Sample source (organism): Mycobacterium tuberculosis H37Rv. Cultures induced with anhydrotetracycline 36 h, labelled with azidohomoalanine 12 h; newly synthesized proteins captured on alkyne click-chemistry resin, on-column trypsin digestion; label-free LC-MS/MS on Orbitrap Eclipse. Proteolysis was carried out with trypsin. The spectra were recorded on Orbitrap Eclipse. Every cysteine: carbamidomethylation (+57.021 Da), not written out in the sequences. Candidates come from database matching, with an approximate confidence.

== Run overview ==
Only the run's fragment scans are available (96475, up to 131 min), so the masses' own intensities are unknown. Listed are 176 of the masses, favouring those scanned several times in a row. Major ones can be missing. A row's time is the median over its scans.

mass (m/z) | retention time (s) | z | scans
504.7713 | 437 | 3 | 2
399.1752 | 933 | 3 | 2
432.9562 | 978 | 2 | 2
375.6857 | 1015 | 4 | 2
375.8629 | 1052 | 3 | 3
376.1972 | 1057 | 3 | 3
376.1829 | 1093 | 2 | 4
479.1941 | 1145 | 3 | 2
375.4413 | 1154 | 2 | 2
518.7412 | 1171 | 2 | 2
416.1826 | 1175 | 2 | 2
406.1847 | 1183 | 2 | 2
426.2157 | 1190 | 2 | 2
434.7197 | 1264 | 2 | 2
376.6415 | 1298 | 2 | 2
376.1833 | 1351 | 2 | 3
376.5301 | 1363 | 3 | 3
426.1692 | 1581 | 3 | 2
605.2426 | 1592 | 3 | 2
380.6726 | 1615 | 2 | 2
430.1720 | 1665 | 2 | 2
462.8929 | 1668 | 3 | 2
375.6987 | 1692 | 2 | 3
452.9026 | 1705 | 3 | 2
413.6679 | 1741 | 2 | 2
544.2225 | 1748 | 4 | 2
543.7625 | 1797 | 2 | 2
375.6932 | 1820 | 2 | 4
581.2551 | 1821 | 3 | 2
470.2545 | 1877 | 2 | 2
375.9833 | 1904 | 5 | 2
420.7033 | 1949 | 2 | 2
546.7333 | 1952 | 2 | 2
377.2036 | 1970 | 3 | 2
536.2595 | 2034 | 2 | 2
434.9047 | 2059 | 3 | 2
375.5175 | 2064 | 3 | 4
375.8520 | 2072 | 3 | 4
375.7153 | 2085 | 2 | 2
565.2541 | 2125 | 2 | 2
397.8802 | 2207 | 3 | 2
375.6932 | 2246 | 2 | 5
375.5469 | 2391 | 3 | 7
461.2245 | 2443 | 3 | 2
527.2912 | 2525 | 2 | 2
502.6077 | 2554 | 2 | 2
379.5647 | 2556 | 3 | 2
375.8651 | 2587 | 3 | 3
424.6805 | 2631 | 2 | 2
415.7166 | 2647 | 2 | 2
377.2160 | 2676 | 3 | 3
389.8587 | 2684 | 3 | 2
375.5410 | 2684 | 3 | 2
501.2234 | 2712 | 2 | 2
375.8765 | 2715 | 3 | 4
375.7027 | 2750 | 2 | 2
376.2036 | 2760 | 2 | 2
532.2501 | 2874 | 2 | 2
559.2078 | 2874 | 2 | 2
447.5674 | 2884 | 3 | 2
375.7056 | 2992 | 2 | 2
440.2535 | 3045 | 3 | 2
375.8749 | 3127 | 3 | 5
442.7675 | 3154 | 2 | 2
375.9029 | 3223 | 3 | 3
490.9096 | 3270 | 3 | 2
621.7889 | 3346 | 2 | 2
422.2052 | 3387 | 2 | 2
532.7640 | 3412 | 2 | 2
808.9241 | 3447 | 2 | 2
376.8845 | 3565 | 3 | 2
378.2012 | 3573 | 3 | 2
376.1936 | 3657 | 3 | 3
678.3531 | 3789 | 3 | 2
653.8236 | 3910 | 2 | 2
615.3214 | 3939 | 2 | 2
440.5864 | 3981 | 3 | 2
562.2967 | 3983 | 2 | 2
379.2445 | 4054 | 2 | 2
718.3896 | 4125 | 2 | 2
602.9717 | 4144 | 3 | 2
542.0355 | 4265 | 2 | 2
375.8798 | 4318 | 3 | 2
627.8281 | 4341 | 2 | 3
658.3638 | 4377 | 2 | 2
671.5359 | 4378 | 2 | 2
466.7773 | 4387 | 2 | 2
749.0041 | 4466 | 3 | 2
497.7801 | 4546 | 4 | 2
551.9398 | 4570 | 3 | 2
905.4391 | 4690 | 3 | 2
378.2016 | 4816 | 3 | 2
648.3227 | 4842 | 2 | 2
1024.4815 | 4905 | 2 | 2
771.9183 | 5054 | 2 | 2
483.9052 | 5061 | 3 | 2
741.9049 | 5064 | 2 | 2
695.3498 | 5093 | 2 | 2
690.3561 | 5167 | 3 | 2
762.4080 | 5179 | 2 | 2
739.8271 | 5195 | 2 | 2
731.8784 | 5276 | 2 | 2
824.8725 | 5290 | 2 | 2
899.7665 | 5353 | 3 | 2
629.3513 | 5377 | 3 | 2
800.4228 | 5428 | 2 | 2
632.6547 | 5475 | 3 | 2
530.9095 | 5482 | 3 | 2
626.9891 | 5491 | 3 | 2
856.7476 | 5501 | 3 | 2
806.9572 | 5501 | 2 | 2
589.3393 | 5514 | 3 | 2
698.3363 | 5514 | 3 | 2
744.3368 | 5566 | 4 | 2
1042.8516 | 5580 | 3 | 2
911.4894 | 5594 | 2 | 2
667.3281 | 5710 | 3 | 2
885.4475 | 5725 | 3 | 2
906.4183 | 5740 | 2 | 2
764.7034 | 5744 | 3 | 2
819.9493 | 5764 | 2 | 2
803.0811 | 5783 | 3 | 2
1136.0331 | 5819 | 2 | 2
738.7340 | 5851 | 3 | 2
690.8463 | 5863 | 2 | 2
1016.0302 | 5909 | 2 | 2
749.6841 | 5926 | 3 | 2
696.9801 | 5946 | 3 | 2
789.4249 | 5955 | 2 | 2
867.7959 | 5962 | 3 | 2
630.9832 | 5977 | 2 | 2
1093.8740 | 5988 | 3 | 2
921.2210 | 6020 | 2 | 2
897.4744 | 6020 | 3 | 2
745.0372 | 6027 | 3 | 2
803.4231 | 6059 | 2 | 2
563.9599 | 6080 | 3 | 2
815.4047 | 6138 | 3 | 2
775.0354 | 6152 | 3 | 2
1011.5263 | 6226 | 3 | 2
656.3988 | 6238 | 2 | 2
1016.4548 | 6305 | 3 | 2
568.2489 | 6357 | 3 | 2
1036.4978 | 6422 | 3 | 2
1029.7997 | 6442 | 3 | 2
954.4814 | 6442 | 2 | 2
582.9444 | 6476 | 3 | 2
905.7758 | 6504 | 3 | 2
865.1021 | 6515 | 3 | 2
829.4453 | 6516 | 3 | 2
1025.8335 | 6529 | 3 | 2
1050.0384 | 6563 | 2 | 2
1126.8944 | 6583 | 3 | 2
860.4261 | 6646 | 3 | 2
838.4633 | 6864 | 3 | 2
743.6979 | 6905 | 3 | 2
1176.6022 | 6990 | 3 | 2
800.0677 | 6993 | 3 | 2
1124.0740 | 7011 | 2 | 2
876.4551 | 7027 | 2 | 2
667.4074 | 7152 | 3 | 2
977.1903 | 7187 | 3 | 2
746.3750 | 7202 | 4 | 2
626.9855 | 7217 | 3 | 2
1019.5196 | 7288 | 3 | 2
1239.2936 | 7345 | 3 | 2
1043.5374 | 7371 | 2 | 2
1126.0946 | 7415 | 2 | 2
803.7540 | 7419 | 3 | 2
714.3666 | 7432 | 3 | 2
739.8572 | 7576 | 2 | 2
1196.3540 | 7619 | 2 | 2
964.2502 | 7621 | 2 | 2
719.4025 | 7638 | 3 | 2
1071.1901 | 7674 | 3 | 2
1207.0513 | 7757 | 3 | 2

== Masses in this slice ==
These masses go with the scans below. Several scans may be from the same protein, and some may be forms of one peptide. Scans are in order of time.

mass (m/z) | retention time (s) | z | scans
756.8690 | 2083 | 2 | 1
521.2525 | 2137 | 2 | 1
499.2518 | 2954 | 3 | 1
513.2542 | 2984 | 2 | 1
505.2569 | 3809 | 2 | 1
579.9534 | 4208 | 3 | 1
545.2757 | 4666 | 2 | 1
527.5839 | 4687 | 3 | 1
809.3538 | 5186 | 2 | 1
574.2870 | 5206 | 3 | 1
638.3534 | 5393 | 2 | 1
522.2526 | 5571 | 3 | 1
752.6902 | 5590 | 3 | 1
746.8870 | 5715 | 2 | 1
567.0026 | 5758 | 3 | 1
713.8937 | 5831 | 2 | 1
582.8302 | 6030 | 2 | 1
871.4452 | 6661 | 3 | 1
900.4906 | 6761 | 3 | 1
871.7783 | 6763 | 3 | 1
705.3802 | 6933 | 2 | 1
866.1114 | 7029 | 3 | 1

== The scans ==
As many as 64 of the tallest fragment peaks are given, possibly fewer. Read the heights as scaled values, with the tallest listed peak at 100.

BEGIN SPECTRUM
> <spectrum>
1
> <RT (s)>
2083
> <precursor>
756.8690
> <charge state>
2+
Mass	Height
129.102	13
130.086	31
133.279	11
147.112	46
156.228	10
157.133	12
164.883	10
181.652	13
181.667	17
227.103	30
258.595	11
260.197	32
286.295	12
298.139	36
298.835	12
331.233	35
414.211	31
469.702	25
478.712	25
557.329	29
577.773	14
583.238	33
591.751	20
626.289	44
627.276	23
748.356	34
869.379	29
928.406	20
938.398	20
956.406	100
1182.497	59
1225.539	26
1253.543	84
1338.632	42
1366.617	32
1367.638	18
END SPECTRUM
Call: RGEAPDENSPEAIK
Chance of being right: 99%
Source protein: Methionine synthase (metH, O33259)
Peak labels: {"129.10": "y1-H2O", "130.09": "y1-NH3", "147.11": "y1", "227.10": "internal PE", "260.20": "y2", "298.14": "internal EAP", "331.23": "y3", "414.21": "b4", "469.70": "b9-H2O^2", "478.71": "b9^2", "557.33": "y5", "583.24": "b11-NH3^2", "591.75": "b11^2", "626.29": "b6", "627.28": "b12^2", "748.36": "prec-NH3^2", "869.38": "b8", "928.41": "a9", "938.40": "b9-H2O", "956.41": "b9", "1182.50": "b11", "1225.54": "a12", "1253.54": "b12", "1338.63": "y13-H2O", "1366.62": "b13"}

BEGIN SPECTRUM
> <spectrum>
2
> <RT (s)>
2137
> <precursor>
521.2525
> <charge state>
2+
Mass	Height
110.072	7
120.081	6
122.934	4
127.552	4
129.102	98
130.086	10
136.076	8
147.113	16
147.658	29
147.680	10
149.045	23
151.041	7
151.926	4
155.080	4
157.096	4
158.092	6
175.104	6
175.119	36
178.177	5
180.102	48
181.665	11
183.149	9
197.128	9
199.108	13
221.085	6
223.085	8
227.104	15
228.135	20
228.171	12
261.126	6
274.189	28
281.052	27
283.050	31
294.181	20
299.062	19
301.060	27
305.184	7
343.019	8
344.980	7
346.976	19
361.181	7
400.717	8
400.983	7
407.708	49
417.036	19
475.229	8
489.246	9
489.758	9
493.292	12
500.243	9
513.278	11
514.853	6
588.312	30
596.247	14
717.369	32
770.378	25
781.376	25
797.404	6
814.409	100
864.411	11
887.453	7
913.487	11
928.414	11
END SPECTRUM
Call: LM(+15.99)DTIM(+15.99)SAK
Chance of being right: 90%
Source protein: Methionine synthase (metH, O33259)
Peak labels: {"129.10": "y1-H2O", "130.09": "y1-NH3", "147.11": "y1", "197.13": "b2-CH4SO", "261.13": "b2", "305.18": "y3", "781.38": "y7", "864.41": "y8-CH4SO", "928.41": "y8"}

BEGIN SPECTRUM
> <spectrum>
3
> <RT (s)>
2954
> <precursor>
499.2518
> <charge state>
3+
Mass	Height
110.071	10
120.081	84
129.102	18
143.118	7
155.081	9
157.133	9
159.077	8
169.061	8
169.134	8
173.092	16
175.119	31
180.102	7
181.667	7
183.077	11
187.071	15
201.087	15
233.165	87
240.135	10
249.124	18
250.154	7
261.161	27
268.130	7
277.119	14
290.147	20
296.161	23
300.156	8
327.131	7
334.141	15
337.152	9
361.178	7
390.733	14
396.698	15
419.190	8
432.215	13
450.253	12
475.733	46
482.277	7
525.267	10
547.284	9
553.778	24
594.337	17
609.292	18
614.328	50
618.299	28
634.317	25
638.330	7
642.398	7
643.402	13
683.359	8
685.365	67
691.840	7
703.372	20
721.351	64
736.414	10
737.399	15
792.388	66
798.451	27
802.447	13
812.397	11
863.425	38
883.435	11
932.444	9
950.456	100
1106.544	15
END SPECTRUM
Call: LFEGVSAASSKEDR
Chance of being right: 99%
Source protein: Methionine synthase (metH, O33259)
Peak labels: {"120.08": "Imm-F", "159.08": "internal SA", "169.06": "internal EG-H2O", "175.12": "y1", "187.07": "internal EG", "233.17": "a2", "249.12": "internal FE-CO", "261.16": "b2", "277.12": "internal FE", "290.15": "y2", "334.14": "internal FEG", "361.18": "y6^2", "396.70": "y7^2", "419.19": "y3", "432.22": "y8^2", "475.73": "y9^2", "525.27": "y10^2", "547.28": "y4", "553.78": "y11^2", "609.29": "y12-H2O^2", "618.30": "y12^2", "634.32": "y5", "691.84": "y13^2", "721.35": "y6", "792.39": "y7", "863.43": "y8", "932.44": "y9-H2O", "950.46": "y9", "1106.54": "y11"}

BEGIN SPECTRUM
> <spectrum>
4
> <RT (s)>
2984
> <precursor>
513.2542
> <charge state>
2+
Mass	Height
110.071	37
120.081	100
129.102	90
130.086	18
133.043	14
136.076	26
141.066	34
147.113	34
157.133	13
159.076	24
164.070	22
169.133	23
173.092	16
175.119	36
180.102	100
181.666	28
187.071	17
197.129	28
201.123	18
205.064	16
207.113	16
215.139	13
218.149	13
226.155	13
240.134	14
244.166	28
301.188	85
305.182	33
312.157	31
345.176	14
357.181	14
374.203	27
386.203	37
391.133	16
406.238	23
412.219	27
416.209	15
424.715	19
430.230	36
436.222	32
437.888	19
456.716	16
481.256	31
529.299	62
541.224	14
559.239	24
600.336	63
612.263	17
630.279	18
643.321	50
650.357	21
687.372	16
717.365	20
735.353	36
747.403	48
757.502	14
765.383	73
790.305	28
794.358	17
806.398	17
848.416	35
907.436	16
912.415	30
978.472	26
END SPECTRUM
Compared with scan 2, the neutral mass is about 16.00 Da lighter. Shared peaks include that scan's y1 and y3. Shifted by that mass: scan 2's y7 to 765.38, y8 to 912.42.
Call: LM(+15.99)DTIMSAK
Chance of being right: 99%
Source protein: Methionine synthase (metH, O33259)
Peak labels: {"129.10": "y1-H2O", "130.09": "y1-NH3", "147.11": "y1", "197.13": "b2-CH4SO", "201.12": "y2-NH3", "218.15": "y2", "305.18": "y3", "312.16": "b3-CH4SO", "424.72": "y8-CH4SO^2", "436.22": "y4", "456.72": "y8^2", "481.26": "prec-CH4SO^2", "650.36": "y6", "765.38": "y7", "848.42": "y8-CH4SO", "912.42": "y8"}

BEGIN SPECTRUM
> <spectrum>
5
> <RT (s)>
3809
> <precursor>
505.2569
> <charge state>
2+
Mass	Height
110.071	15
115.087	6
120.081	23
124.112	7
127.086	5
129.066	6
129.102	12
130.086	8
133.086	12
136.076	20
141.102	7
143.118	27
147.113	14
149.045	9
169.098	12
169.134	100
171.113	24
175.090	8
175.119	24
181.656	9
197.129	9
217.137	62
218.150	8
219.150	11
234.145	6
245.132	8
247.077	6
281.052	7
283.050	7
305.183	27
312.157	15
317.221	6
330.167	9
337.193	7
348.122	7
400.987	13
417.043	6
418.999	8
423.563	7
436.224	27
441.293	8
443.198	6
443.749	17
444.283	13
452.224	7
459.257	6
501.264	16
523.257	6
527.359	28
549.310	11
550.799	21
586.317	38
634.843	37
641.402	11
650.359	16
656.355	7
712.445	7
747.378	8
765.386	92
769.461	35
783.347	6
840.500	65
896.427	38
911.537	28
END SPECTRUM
Compared with scan 4, the neutral mass is about 15.99 Da lighter. Recurring here: that scan's y1, y2, y3, y4, y6 and y7. Moved by the same mass: scan 4's y8 to 896.43.
Call: LMDTIMSAK
Chance of being right: 99%
Source protein: Methionine synthase (metH, O33259)
Peak labels: {"129.10": "y1-H2O", "130.09": "y1-NH3", "147.11": "y1", "217.14": "a2", "218.15": "y2", "245.13": "b2", "305.18": "y3", "312.16": "internal DTI-H2O", "330.17": "internal DTI", "348.12": "internal MDT", "436.22": "y4", "443.20": "b4-H2O", "549.31": "y5", "650.36": "y6", "747.38": "y7-H2O", "765.39": "y7", "896.43": "y8"}

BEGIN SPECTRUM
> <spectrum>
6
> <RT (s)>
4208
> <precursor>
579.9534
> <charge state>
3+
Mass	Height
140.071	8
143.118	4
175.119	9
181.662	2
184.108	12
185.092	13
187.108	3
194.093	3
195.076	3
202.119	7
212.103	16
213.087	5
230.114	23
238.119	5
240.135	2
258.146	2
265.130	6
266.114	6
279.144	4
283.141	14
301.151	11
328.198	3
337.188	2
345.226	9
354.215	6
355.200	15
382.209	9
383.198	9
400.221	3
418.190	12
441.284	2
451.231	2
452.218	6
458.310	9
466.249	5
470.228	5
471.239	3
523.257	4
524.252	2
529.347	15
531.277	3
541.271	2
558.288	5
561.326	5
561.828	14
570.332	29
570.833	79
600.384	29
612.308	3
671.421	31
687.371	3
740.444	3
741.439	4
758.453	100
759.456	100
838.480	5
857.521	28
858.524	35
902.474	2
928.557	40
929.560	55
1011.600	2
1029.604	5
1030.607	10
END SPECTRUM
Call: no peptide assigned

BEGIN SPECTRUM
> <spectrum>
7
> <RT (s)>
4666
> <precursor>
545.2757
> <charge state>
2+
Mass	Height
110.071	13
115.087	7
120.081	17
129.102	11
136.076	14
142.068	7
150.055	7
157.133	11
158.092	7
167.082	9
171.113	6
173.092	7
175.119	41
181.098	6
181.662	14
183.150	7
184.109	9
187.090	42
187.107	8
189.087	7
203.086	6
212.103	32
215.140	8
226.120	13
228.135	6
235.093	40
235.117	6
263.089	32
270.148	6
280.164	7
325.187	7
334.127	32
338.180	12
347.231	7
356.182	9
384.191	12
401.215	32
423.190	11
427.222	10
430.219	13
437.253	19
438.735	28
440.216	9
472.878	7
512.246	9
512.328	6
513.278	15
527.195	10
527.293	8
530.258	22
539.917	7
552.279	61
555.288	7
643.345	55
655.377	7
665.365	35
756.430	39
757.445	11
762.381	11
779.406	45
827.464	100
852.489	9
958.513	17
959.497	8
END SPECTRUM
Call: MMALLEPER
Chance of being right: 99%
Source protein: Methionine synthase (metH, O33259)
Peak labels: {"158.09": "y1-NH3", "175.12": "y1", "235.09": "a2", "263.09": "b2", "334.13": "b3", "384.19": "y3-NH3", "401.22": "y3", "512.25": "y4-H2O", "530.26": "y4", "643.35": "y5", "756.43": "y6", "827.46": "y7", "958.51": "y8"}

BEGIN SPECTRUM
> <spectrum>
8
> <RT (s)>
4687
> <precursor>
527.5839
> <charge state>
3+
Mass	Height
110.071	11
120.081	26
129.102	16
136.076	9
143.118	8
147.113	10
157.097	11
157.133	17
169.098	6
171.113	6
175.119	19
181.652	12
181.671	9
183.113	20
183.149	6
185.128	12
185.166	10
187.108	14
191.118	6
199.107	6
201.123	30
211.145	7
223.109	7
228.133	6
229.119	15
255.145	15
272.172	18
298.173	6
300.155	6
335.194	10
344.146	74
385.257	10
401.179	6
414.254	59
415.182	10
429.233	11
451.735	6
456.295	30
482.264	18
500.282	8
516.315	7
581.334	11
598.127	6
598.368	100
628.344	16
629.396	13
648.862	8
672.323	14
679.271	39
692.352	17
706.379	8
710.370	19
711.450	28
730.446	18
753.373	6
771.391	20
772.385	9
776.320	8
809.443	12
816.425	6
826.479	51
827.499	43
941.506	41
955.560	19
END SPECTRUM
Call: REDYDPLQELM(+15.99)R
Chance of being right: 90%
Source protein: Methionine synthase (metH, O33259)
Peak labels: {"136.08": "Imm-Y", "175.12": "y1", "401.18": "b3", "451.74": "y7^2", "500.28": "y4-CH4SO", "628.34": "y5-CH4SO", "679.27": "b5", "692.35": "y5", "776.32": "b6"}
Another precursor seems to contribute: LDDLAAALPR, 2+, precursor 527.80. Ions: b2 229.12, y2 272.17, b3 344.15, y3 385.26, y4 456.30, y6 598.37, y7 711.45, y8 826.48, y9 941.51

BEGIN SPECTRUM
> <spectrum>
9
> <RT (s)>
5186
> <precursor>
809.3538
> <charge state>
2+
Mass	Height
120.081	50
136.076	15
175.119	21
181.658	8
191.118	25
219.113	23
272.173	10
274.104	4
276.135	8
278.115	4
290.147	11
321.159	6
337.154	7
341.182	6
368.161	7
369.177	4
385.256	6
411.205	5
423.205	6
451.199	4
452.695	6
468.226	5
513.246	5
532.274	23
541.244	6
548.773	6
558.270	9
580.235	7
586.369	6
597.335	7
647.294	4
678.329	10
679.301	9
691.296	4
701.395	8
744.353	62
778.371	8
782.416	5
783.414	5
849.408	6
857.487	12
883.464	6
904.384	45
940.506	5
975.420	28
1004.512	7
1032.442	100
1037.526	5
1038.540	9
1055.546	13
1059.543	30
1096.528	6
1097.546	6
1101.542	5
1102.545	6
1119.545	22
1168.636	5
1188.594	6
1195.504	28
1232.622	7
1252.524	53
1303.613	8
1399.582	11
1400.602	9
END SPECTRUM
Call: FAFGYGACPDLEDR
Chance of being right: 99%
Source protein: Methionine synthase (metH, O33259)
Peak labels: {"120.08": "Imm-F", "136.08": "Imm-Y", "175.12": "y1", "191.12": "a2", "219.11": "b2", "276.14": "internal AFG", "278.12": "internal GYG", "290.15": "y2", "368.16": "internal FGY", "423.21": "b4", "452.70": "y7^2", "532.27": "y4", "647.29": "y5", "691.30": "y12-H2O^2", "744.35": "y6", "904.38": "y7", "975.42": "y8", "1032.44": "y9", "1195.50": "y10", "1252.52": "y11"}
Another precursor seems to contribute: NSLDEPIAVVGMGCR, 2+, precursor 809.39. Ions: y5 580.24, y6 679.30, y7 778.37, y8 849.41, b10 1038.54, y10 1059.54, y11 1188.59, y12 1303.61

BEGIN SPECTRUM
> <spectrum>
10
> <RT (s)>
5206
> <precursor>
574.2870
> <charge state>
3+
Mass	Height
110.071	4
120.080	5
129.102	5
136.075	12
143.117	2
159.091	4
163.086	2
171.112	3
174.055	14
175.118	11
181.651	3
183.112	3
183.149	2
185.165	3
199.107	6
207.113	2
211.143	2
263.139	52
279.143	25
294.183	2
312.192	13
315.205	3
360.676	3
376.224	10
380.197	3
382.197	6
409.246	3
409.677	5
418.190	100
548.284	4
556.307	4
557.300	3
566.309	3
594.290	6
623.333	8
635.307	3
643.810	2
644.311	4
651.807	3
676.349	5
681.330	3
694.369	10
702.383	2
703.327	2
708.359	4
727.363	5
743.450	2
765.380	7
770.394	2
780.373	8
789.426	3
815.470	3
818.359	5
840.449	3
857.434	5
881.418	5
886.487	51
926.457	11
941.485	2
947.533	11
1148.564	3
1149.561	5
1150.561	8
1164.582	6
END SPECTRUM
Call: RREDYDPLQELMR
Chance of being right: 99%
Source protein: Methionine synthase (metH, O33259)
Peak labels: {"136.08": "Imm-Y", "175.12": "y1", "183.15": "internal PL-CO", "211.14": "internal PL", "279.14": "b4^2", "360.68": "b5^2", "409.68": "b6-NH3^2", "418.19": "b6^2", "548.28": "y4", "651.81": "b10^2", "676.35": "y5", "703.33": "b5-NH3", "708.36": "b11^2", "789.43": "y6", "886.49": "y7", "1164.58": "y9"}

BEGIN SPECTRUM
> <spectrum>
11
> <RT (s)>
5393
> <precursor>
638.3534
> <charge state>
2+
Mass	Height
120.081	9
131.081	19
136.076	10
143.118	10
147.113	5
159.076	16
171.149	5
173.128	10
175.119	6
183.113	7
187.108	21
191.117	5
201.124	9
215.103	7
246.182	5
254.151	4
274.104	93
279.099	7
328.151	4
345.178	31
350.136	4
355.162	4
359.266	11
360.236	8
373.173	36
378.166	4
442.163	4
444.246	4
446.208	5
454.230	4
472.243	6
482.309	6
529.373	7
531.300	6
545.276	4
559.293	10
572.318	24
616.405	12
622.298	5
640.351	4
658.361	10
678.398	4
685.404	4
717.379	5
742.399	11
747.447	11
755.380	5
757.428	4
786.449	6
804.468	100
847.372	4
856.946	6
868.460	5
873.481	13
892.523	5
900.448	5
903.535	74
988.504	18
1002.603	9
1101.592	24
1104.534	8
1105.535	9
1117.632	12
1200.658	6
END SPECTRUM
Call: SADVVGMSGLLVK
Chance of being right: 99%
Source protein: Methionine synthase (metH, O33259)
Peak labels: {"131.08": "a2", "147.11": "y1", "159.08": "b2", "187.11": "internal DV-CO", "215.10": "internal DV", "246.18": "y2", "274.10": "b3", "345.18": "a4", "355.16": "b4-H2O", "359.27": "y3", "373.17": "b4", "444.25": "a5", "454.23": "b5-H2O", "472.24": "b5", "529.37": "y5", "616.41": "y6", "747.45": "y7", "786.45": "y8-H2O", "804.47": "y8", "903.54": "y9", "1002.60": "y10", "1117.63": "y11"}
Another precursor seems to contribute: ISAYDYVLDSTIPDKGR, 3+, precursor 638.33. Ions: y1 175.12, b2 201.12, y3 360.24, y5 572.32, y6 685.40, y8 873.48, y9 988.50, y10 1101.59, y11 1200.66

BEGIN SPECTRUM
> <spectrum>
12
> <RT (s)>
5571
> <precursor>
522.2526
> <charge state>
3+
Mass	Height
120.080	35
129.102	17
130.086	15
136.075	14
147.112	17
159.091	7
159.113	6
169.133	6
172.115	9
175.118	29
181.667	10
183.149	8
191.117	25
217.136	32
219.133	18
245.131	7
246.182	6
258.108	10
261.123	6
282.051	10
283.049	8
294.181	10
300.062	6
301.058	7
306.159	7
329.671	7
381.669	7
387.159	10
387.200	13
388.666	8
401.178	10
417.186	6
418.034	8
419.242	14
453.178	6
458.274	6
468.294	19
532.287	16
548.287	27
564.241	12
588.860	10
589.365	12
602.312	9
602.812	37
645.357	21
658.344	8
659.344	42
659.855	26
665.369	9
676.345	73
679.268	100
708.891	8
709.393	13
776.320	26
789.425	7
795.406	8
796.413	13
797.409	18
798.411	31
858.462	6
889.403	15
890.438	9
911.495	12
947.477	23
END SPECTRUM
Relative to scan 8, the neutral mass is about 15.99 Da lighter. The peaks in common include that scan's b3, b5, b6 and y1. Moved by the same mass: scan 8's y5 to 676.35.
Call: REDYDPLQELMR
Chance of being right: 99%
Source protein: Methionine synthase (metH, O33259)
Peak labels: {"136.08": "Imm-Y", "175.12": "y1", "306.16": "y2", "329.67": "y5-H2O^2", "388.67": "b6^2", "401.18": "b3", "419.24": "y3", "548.29": "y4", "564.24": "b4", "676.35": "y5", "679.27": "b5", "776.32": "b6", "789.43": "y6", "889.40": "b7"}

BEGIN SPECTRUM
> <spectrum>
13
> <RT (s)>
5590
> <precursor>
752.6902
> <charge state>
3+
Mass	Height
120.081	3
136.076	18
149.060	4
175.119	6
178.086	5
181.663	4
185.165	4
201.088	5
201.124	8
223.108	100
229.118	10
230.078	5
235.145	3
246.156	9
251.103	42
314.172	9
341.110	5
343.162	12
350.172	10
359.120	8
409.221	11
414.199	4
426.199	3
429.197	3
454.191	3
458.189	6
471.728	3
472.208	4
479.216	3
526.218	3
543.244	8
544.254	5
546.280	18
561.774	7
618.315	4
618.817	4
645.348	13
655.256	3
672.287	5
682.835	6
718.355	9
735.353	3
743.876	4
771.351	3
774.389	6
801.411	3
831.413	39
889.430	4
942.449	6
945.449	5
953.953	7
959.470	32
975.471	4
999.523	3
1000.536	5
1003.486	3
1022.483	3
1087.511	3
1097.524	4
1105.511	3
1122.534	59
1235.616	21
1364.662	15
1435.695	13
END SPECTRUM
Call: SYVENDLAEIYQGEVHYAR
Chance of being right: 99%
Source protein: Methionine synthase (metH, O33259)
Peak labels: {"136.08": "Imm-Y", "175.12": "y1", "201.09": "internal AE", "201.12": "internal VE-CO", "223.11": "a2", "229.12": "internal VE", "230.08": "internal ND", "246.16": "y2", "251.10": "b2", "314.17": "internal LAE", "341.11": "internal END-H2O", "343.16": "internal VEN", "350.17": "b3", "359.12": "internal END", "409.22": "y3", "414.20": "internal NDLA", "429.20": "internal DLAE", "458.19": "internal VEND", "471.73": "y8-NH3^2", "472.21": "internal ENDL", "479.22": "b4", "546.28": "y4", "561.77": "y9^2", "618.32": "y10^2", "618.82": "y10^2 iso1", "645.35": "y5", "682.84": "y11^2", "718.36": "y12^2", "774.39": "y6", "831.41": "y7", "889.43": "y15^2", "942.45": "y8-NH3", "953.95": "y16^2", "959.47": "y8", "1003.49": "y17^2", "1105.51": "y9-NH3", "1122.53": "y9", "1235.62": "y10", "1364.66": "y11", "1435.70": "y12"}

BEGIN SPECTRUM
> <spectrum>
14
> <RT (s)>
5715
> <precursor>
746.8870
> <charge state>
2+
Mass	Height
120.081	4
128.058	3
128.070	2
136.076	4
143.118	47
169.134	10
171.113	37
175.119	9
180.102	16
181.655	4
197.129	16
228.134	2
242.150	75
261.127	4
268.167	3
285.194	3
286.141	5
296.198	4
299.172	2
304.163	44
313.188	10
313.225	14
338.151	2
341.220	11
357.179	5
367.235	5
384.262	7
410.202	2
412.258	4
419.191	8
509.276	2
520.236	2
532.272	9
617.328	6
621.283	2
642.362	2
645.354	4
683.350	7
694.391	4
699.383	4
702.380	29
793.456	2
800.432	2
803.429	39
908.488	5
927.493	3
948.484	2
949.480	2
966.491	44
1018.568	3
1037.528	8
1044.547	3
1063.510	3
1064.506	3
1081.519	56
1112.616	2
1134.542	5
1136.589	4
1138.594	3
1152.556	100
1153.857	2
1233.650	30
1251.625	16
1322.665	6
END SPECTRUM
Call: GLAVADYTGLLDER
Chance of being right: 99%
Source protein: Methionine synthase (metH, O33259)
Peak labels: {"136.08": "Imm-Y", "143.12": "a2", "171.11": "b2", "175.12": "y1", "242.15": "b3", "286.14": "internal VAD", "304.16": "y2", "313.23": "a4", "341.22": "b4", "357.18": "internal AVAD", "384.26": "a5", "412.26": "b5", "419.19": "y3", "509.28": "b6-H2O", "532.27": "y4", "645.35": "y5", "702.38": "y6", "803.43": "y7", "948.48": "y8-H2O", "949.48": "y8-H2O iso1", "966.49": "y8", "1063.51": "y9-H2O", "1081.52": "y9", "1134.54": "y10-H2O", "1152.56": "y10", "1251.63": "y11", "1322.67": "y12"}

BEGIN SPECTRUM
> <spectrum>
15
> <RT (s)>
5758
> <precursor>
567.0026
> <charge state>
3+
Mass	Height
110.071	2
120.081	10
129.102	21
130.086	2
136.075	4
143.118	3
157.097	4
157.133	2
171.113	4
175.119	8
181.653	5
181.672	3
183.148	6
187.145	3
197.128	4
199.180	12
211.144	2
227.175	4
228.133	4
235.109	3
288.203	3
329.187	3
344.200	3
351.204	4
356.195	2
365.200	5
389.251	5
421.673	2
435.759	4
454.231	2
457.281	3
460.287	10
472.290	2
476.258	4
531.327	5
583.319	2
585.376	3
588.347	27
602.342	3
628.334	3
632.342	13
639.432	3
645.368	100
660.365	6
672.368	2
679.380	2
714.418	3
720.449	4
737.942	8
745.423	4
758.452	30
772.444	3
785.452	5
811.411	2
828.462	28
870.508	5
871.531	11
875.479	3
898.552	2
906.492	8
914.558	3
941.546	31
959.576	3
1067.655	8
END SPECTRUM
Call: GVAEKFPVLLGGAALTR
Chance of being right: 99%
Source protein: Methionine synthase (metH, O33259)
Peak labels: {"120.08": "Imm-F", "129.10": "a2", "143.12": "internal VA-CO", "157.10": "b2", "171.11": "internal VA", "175.12": "y1", "197.13": "internal PV", "199.18": "internal LL-CO", "227.18": "internal LL", "228.13": "b3", "356.20": "b7-H2O^2", "365.20": "b7^2", "389.25": "y3", "457.28": "internal FPVL", "460.29": "y4", "472.29": "internal KFPV", "531.33": "y5", "588.35": "y6", "632.34": "b6", "645.37": "y7", "758.45": "y8", "828.46": "b8", "871.53": "y9", "941.55": "b9", "1067.66": "y11"}

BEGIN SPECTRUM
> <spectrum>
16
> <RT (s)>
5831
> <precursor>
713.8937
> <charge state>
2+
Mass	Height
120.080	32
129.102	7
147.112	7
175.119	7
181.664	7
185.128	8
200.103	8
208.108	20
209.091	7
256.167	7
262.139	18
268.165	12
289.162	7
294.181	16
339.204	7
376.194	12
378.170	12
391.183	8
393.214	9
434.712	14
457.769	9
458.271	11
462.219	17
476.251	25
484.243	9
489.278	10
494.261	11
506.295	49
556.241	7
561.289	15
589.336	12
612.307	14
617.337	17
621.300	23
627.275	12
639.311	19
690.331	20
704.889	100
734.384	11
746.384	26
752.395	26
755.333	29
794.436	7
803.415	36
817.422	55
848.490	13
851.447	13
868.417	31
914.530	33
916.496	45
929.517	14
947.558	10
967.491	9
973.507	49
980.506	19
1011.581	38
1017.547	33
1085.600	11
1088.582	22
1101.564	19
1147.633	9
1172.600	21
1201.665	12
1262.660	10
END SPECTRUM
Call: QPIATILEVAEDK
Chance of being right: 99%
Source protein: Methionine synthase (metH, O33259)
Peak labels: {"129.10": "y1-H2O", "147.11": "y1", "208.11": "b2-H2O", "209.09": "b2-NH3", "262.14": "y2", "339.20": "b3", "391.18": "y3", "393.21": "b4-NH3", "462.22": "y4", "494.26": "b5-NH3", "561.29": "y5", "690.33": "y6", "704.89": "prec-H2O^2", "803.42": "y7", "848.49": "b8-H2O", "916.50": "y8", "947.56": "b9-H2O", "1017.55": "y9", "1088.58": "y10", "1147.63": "b11-H2O", "1201.67": "y11", "1262.66": "b12-H2O"}
Another precursor seems to contribute: NPESQAQLVAQGVAEQLSNR, 3+, precursor 713.70. Ions: y1 175.12, y2 289.16, y3 376.19, y4 489.28, y5 617.34, b6 627.28, y6 746.38, b7 755.33, y7 817.42, b8 868.42, y9 973.51, y10 1101.56, y11 1172.60

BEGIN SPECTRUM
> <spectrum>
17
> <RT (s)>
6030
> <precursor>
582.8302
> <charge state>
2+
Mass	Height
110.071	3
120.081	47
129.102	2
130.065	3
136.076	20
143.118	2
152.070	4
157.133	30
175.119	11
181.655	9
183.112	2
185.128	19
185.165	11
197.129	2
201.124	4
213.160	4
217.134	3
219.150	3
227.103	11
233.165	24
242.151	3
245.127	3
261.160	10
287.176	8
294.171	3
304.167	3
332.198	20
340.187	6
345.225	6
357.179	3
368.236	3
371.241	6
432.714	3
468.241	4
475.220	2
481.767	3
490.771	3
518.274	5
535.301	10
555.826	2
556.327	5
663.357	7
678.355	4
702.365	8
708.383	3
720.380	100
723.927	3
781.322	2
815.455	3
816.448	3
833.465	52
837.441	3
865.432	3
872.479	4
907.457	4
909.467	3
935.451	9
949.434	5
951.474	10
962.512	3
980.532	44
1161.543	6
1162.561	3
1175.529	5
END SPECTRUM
Call: ALFLGQW(+3.99)GLR
Chance of being right: 90%
Source protein: Methionine synthase (metH, O33259)
Peak labels: {"120.08": "Imm-F", "157.13": "a2", "175.12": "y1", "185.13": "b2", "233.17": "internal LF-CO", "261.16": "internal LF", "332.20": "b3", "345.23": "y3", "490.77": "y8^2", "518.27": "y4-NH3", "535.30": "y4", "663.36": "y5", "720.38": "y6", "833.47": "y7", "980.53": "y8"}

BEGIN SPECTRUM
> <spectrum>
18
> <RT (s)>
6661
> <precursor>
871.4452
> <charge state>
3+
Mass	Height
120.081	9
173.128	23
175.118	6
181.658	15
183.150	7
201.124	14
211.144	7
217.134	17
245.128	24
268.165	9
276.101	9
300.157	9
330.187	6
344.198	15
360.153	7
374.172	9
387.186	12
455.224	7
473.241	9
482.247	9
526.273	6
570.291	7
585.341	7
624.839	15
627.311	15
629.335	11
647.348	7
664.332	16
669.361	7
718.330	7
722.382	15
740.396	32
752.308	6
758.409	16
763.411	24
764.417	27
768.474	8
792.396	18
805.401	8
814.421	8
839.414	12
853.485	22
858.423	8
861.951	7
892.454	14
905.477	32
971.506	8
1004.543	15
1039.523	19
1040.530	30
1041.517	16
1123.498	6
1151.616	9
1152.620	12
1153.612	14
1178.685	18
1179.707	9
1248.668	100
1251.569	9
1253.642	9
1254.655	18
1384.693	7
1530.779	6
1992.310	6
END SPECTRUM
Call: TVGELFGSGQM(+15.99)QLPFVLQSAEVMK
Chance of being right: 90%
Source protein: Methionine synthase (metH, O33259)
Peak labels: {"120.08": "Imm-F", "173.13": "a2", "201.12": "b2", "300.16": "internal GEL", "344.20": "internal PFV", "387.19": "b4", "585.34": "internal PFVLQ", "624.84": "y11^2", "629.34": "b6-H2O", "647.35": "b6", "664.33": "y6", "792.40": "y7", "905.48": "y8", "1004.54": "y9", "1123.50": "b11", "1151.62": "y10", "1152.62": "y10 iso1", "1248.67": "y11", "1251.57": "b12"}

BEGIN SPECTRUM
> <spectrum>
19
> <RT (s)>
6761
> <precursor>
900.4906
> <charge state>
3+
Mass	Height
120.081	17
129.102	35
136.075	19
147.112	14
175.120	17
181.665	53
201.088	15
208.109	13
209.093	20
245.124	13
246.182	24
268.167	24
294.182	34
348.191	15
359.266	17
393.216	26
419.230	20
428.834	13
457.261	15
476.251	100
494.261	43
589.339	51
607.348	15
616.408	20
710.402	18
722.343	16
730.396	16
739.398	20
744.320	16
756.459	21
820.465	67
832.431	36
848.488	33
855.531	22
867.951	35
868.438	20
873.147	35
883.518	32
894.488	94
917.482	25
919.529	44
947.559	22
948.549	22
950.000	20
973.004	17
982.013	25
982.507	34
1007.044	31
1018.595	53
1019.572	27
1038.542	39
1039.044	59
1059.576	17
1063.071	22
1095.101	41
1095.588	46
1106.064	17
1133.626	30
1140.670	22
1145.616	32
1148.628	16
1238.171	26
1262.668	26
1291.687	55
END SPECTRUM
Against scan 11, this peptide measures about 1423.76 Da heavier. Recurring here: scan 11's y1, y2, y3 and y6.
Call: QPIATILEVAEDKSADVVGM(+15.99)SGLLVK
Chance of being right: 99%
Source protein: Methionine synthase (metH, O33259)
Peak labels: {"129.10": "y1-H2O", "147.11": "y1", "201.09": "internal AE", "208.11": "b2-H2O", "209.09": "b2-NH3", "246.18": "y2", "359.27": "y3", "393.22": "b4-NH3", "494.26": "b5-NH3", "607.35": "b6-NH3", "616.41": "y6", "710.40": "y14^2", "739.40": "b14-H2O^2", "756.46": "y8-CH4SO", "820.47": "y8", "832.43": "y16^2", "848.49": "b8-H2O", "855.53": "y9-CH4SO", "867.95": "y17^2", "894.49": "prec-H2O^3", "917.48": "y18^2", "919.53": "y9", "947.56": "b9-H2O", "948.55": "b9-NH3", "973.00": "y19-H2O^2", "982.01": "y19^2", "982.51": "y19^2 iso1", "1018.60": "y10", "1019.57": "b10-NH3", "1038.54": "y20^2", "1039.04": "y20^2 iso1", "1095.10": "y21^2", "1106.06": "b22-NH3^2", "1133.63": "y11", "1140.67": "y12-CH4SO", "1145.62": "y22^2", "1148.63": "b11-NH3", "1262.67": "b12-H2O", "1291.69": "y13"}

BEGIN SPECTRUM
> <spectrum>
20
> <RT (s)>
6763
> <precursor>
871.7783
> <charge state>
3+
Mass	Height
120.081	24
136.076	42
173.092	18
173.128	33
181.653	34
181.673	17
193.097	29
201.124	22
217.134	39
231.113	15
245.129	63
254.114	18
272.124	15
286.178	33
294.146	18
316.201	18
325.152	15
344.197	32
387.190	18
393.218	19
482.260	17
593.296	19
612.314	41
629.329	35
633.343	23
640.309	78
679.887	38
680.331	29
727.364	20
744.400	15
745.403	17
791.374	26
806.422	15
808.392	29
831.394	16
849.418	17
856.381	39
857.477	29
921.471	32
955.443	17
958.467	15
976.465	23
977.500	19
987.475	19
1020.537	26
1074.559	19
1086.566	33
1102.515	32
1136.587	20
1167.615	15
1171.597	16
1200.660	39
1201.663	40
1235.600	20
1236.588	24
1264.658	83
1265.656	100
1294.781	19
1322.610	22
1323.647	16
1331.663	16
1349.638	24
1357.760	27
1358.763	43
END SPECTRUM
Call: TVGELFGSGQMQLPFVLQSAEVM(+15.99)K at M+1
Chance of being right: 98%
Source protein: Methionine synthase (metH, O33259)
Peak labels: {"120.08": "Imm-F", "173.13": "a2", "201.12": "b2", "294.15": "y2", "344.20": "internal PFV", "387.19": "b4", "393.22": "y3", "482.26": "b5-H2O", "593.30": "y5", "629.33": "b6-H2O", "680.33": "y6", "744.40": "y13-H2O^2", "791.37": "y7-NH3", "808.39": "y7", "857.48": "y8-CH4SO", "921.47": "y8", "958.47": "b10-H2O", "976.47": "b10", "1020.54": "y9", "1167.62": "y10", "1200.66": "y11-CH4SO", "1201.66": "y11-CH4SO iso1", "1264.66": "y11", "1265.66": "y11 iso1"}

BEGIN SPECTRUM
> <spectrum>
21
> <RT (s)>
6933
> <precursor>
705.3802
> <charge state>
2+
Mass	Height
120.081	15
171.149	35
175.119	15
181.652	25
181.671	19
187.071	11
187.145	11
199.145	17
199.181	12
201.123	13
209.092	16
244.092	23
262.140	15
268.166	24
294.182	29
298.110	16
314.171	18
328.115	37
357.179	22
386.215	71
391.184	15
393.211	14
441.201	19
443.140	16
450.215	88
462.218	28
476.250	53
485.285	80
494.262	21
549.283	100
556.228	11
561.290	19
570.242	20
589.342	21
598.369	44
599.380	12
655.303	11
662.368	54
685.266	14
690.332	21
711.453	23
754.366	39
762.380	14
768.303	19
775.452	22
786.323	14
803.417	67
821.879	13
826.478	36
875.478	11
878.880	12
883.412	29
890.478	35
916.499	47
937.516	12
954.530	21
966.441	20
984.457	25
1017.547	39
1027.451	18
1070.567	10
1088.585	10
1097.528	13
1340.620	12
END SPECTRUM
Against scan 16, the neutral mass is about 17.03 Da lighter. Recurring here: that scan's y3, y4, y5, y6, y7, y8, y9 and y10.
Call: (-17.03)-QPIATILEVAEDK
Chance of being right: 99%
Source protein: Methionine synthase (metH, O33259)
Peak labels: {"209.09": "b2", "262.14": "y2", "294.18": "a3", "391.18": "y3", "393.21": "b4", "462.22": "y4", "476.25": "b5-H2O", "494.26": "b5", "561.29": "y5", "589.34": "b6-H2O", "690.33": "y6", "803.42": "y7", "916.50": "y8", "1017.55": "y9", "1070.57": "y10-H2O", "1088.59": "y10"}
Another precursor seems to contribute: VVDPDDIETLQDLIVGAM(+15.99)R, 3+, precursor 705.69. Ions: y1 175.12, b2 199.15, b3 314.17, y4 450.22, y5 549.28, y6 662.37, b7 754.37, y7 775.45, b8 883.41, y8 890.48, b9 984.46, b12 1340.62

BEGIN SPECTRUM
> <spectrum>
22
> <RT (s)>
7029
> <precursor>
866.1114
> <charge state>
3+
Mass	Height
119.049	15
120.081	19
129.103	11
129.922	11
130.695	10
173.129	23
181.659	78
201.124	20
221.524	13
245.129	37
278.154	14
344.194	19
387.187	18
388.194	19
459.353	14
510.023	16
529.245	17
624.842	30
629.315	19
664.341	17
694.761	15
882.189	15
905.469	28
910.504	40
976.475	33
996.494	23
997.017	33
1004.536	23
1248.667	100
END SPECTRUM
Against scan 18, this peptide measures about 16.00 Da lighter. The peaks in common include that scan's b2, b4, y6, y8, y9, y11 and y11^2.
Call: TVGELFGSGQMQLPFVLQSAEVMK
Chance of being right: 90%
Source protein: Methionine synthase (metH, O33259)
Peak labels: {"120.08": "Imm-F", "129.10": "y1-H2O", "173.13": "a2", "201.12": "b2", "245.13": "internal PF", "278.15": "y2", "387.19": "b4", "624.84": "y11^2", "664.34": "y6", "905.47": "y8", "976.48": "b10", "1004.54": "y9", "1248.67": "y11"}

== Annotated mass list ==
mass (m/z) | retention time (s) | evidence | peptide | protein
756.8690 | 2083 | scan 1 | RGEAPDENSPEAIK | metH
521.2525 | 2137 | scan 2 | LM(+15.99)DTIM(+15.99)SAK | metH
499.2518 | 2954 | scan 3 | LFEGVSAASSKEDR | metH
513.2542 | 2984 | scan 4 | LM(+15.99)DTIMSAK | metH
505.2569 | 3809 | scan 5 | LMDTIMSAK | metH
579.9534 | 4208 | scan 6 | not assigned | -
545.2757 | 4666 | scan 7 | MMALLEPER | metH
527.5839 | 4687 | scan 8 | REDYDPLQELM(+15.99)R | metH
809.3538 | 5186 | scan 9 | FAFGYGACPDLEDR | metH
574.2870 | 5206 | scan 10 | RREDYDPLQELMR | metH
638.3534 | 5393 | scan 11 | SADVVGMSGLLVK | metH
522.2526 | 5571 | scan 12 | REDYDPLQELMR | metH
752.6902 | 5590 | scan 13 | SYVENDLAEIYQGEVHYAR | metH
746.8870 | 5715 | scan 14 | GLAVADYTGLLDER | metH
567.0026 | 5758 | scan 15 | GVAEKFPVLLGGAALTR | metH
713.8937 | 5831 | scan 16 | QPIATILEVAEDK | metH
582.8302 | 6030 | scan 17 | ALFLGQW(+3.99)GLR | metH
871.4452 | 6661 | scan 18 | TVGELFGSGQM(+15.99)QLPFVLQSAEVMK | metH
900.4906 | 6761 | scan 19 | QPIATILEVAEDKSADVVGM(+15.99)SGLLVK | metH
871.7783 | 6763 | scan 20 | TVGELFGSGQMQLPFVLQSAEVM(+15.99)K at M+1 | metH
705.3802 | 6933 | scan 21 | (-17.03)-QPIATILEVAEDK | metH
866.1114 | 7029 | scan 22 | TVGELFGSGQMQLPFVLQSAEVMK | metH

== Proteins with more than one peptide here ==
- Scans 1, 2, 3, 4, 5, 7, 8, 9, 10, 11, 12, 13, 14, 15, 16, 17, 18, 19, 20, 21 and 22: 15 peptides of Methionine synthase (metH, O33259). These scans cover residues 609-635, 687-710, 767-792, 808-843, 851-873, 929-952, 1136-1149 and 1152-1160 of its 1192 residues.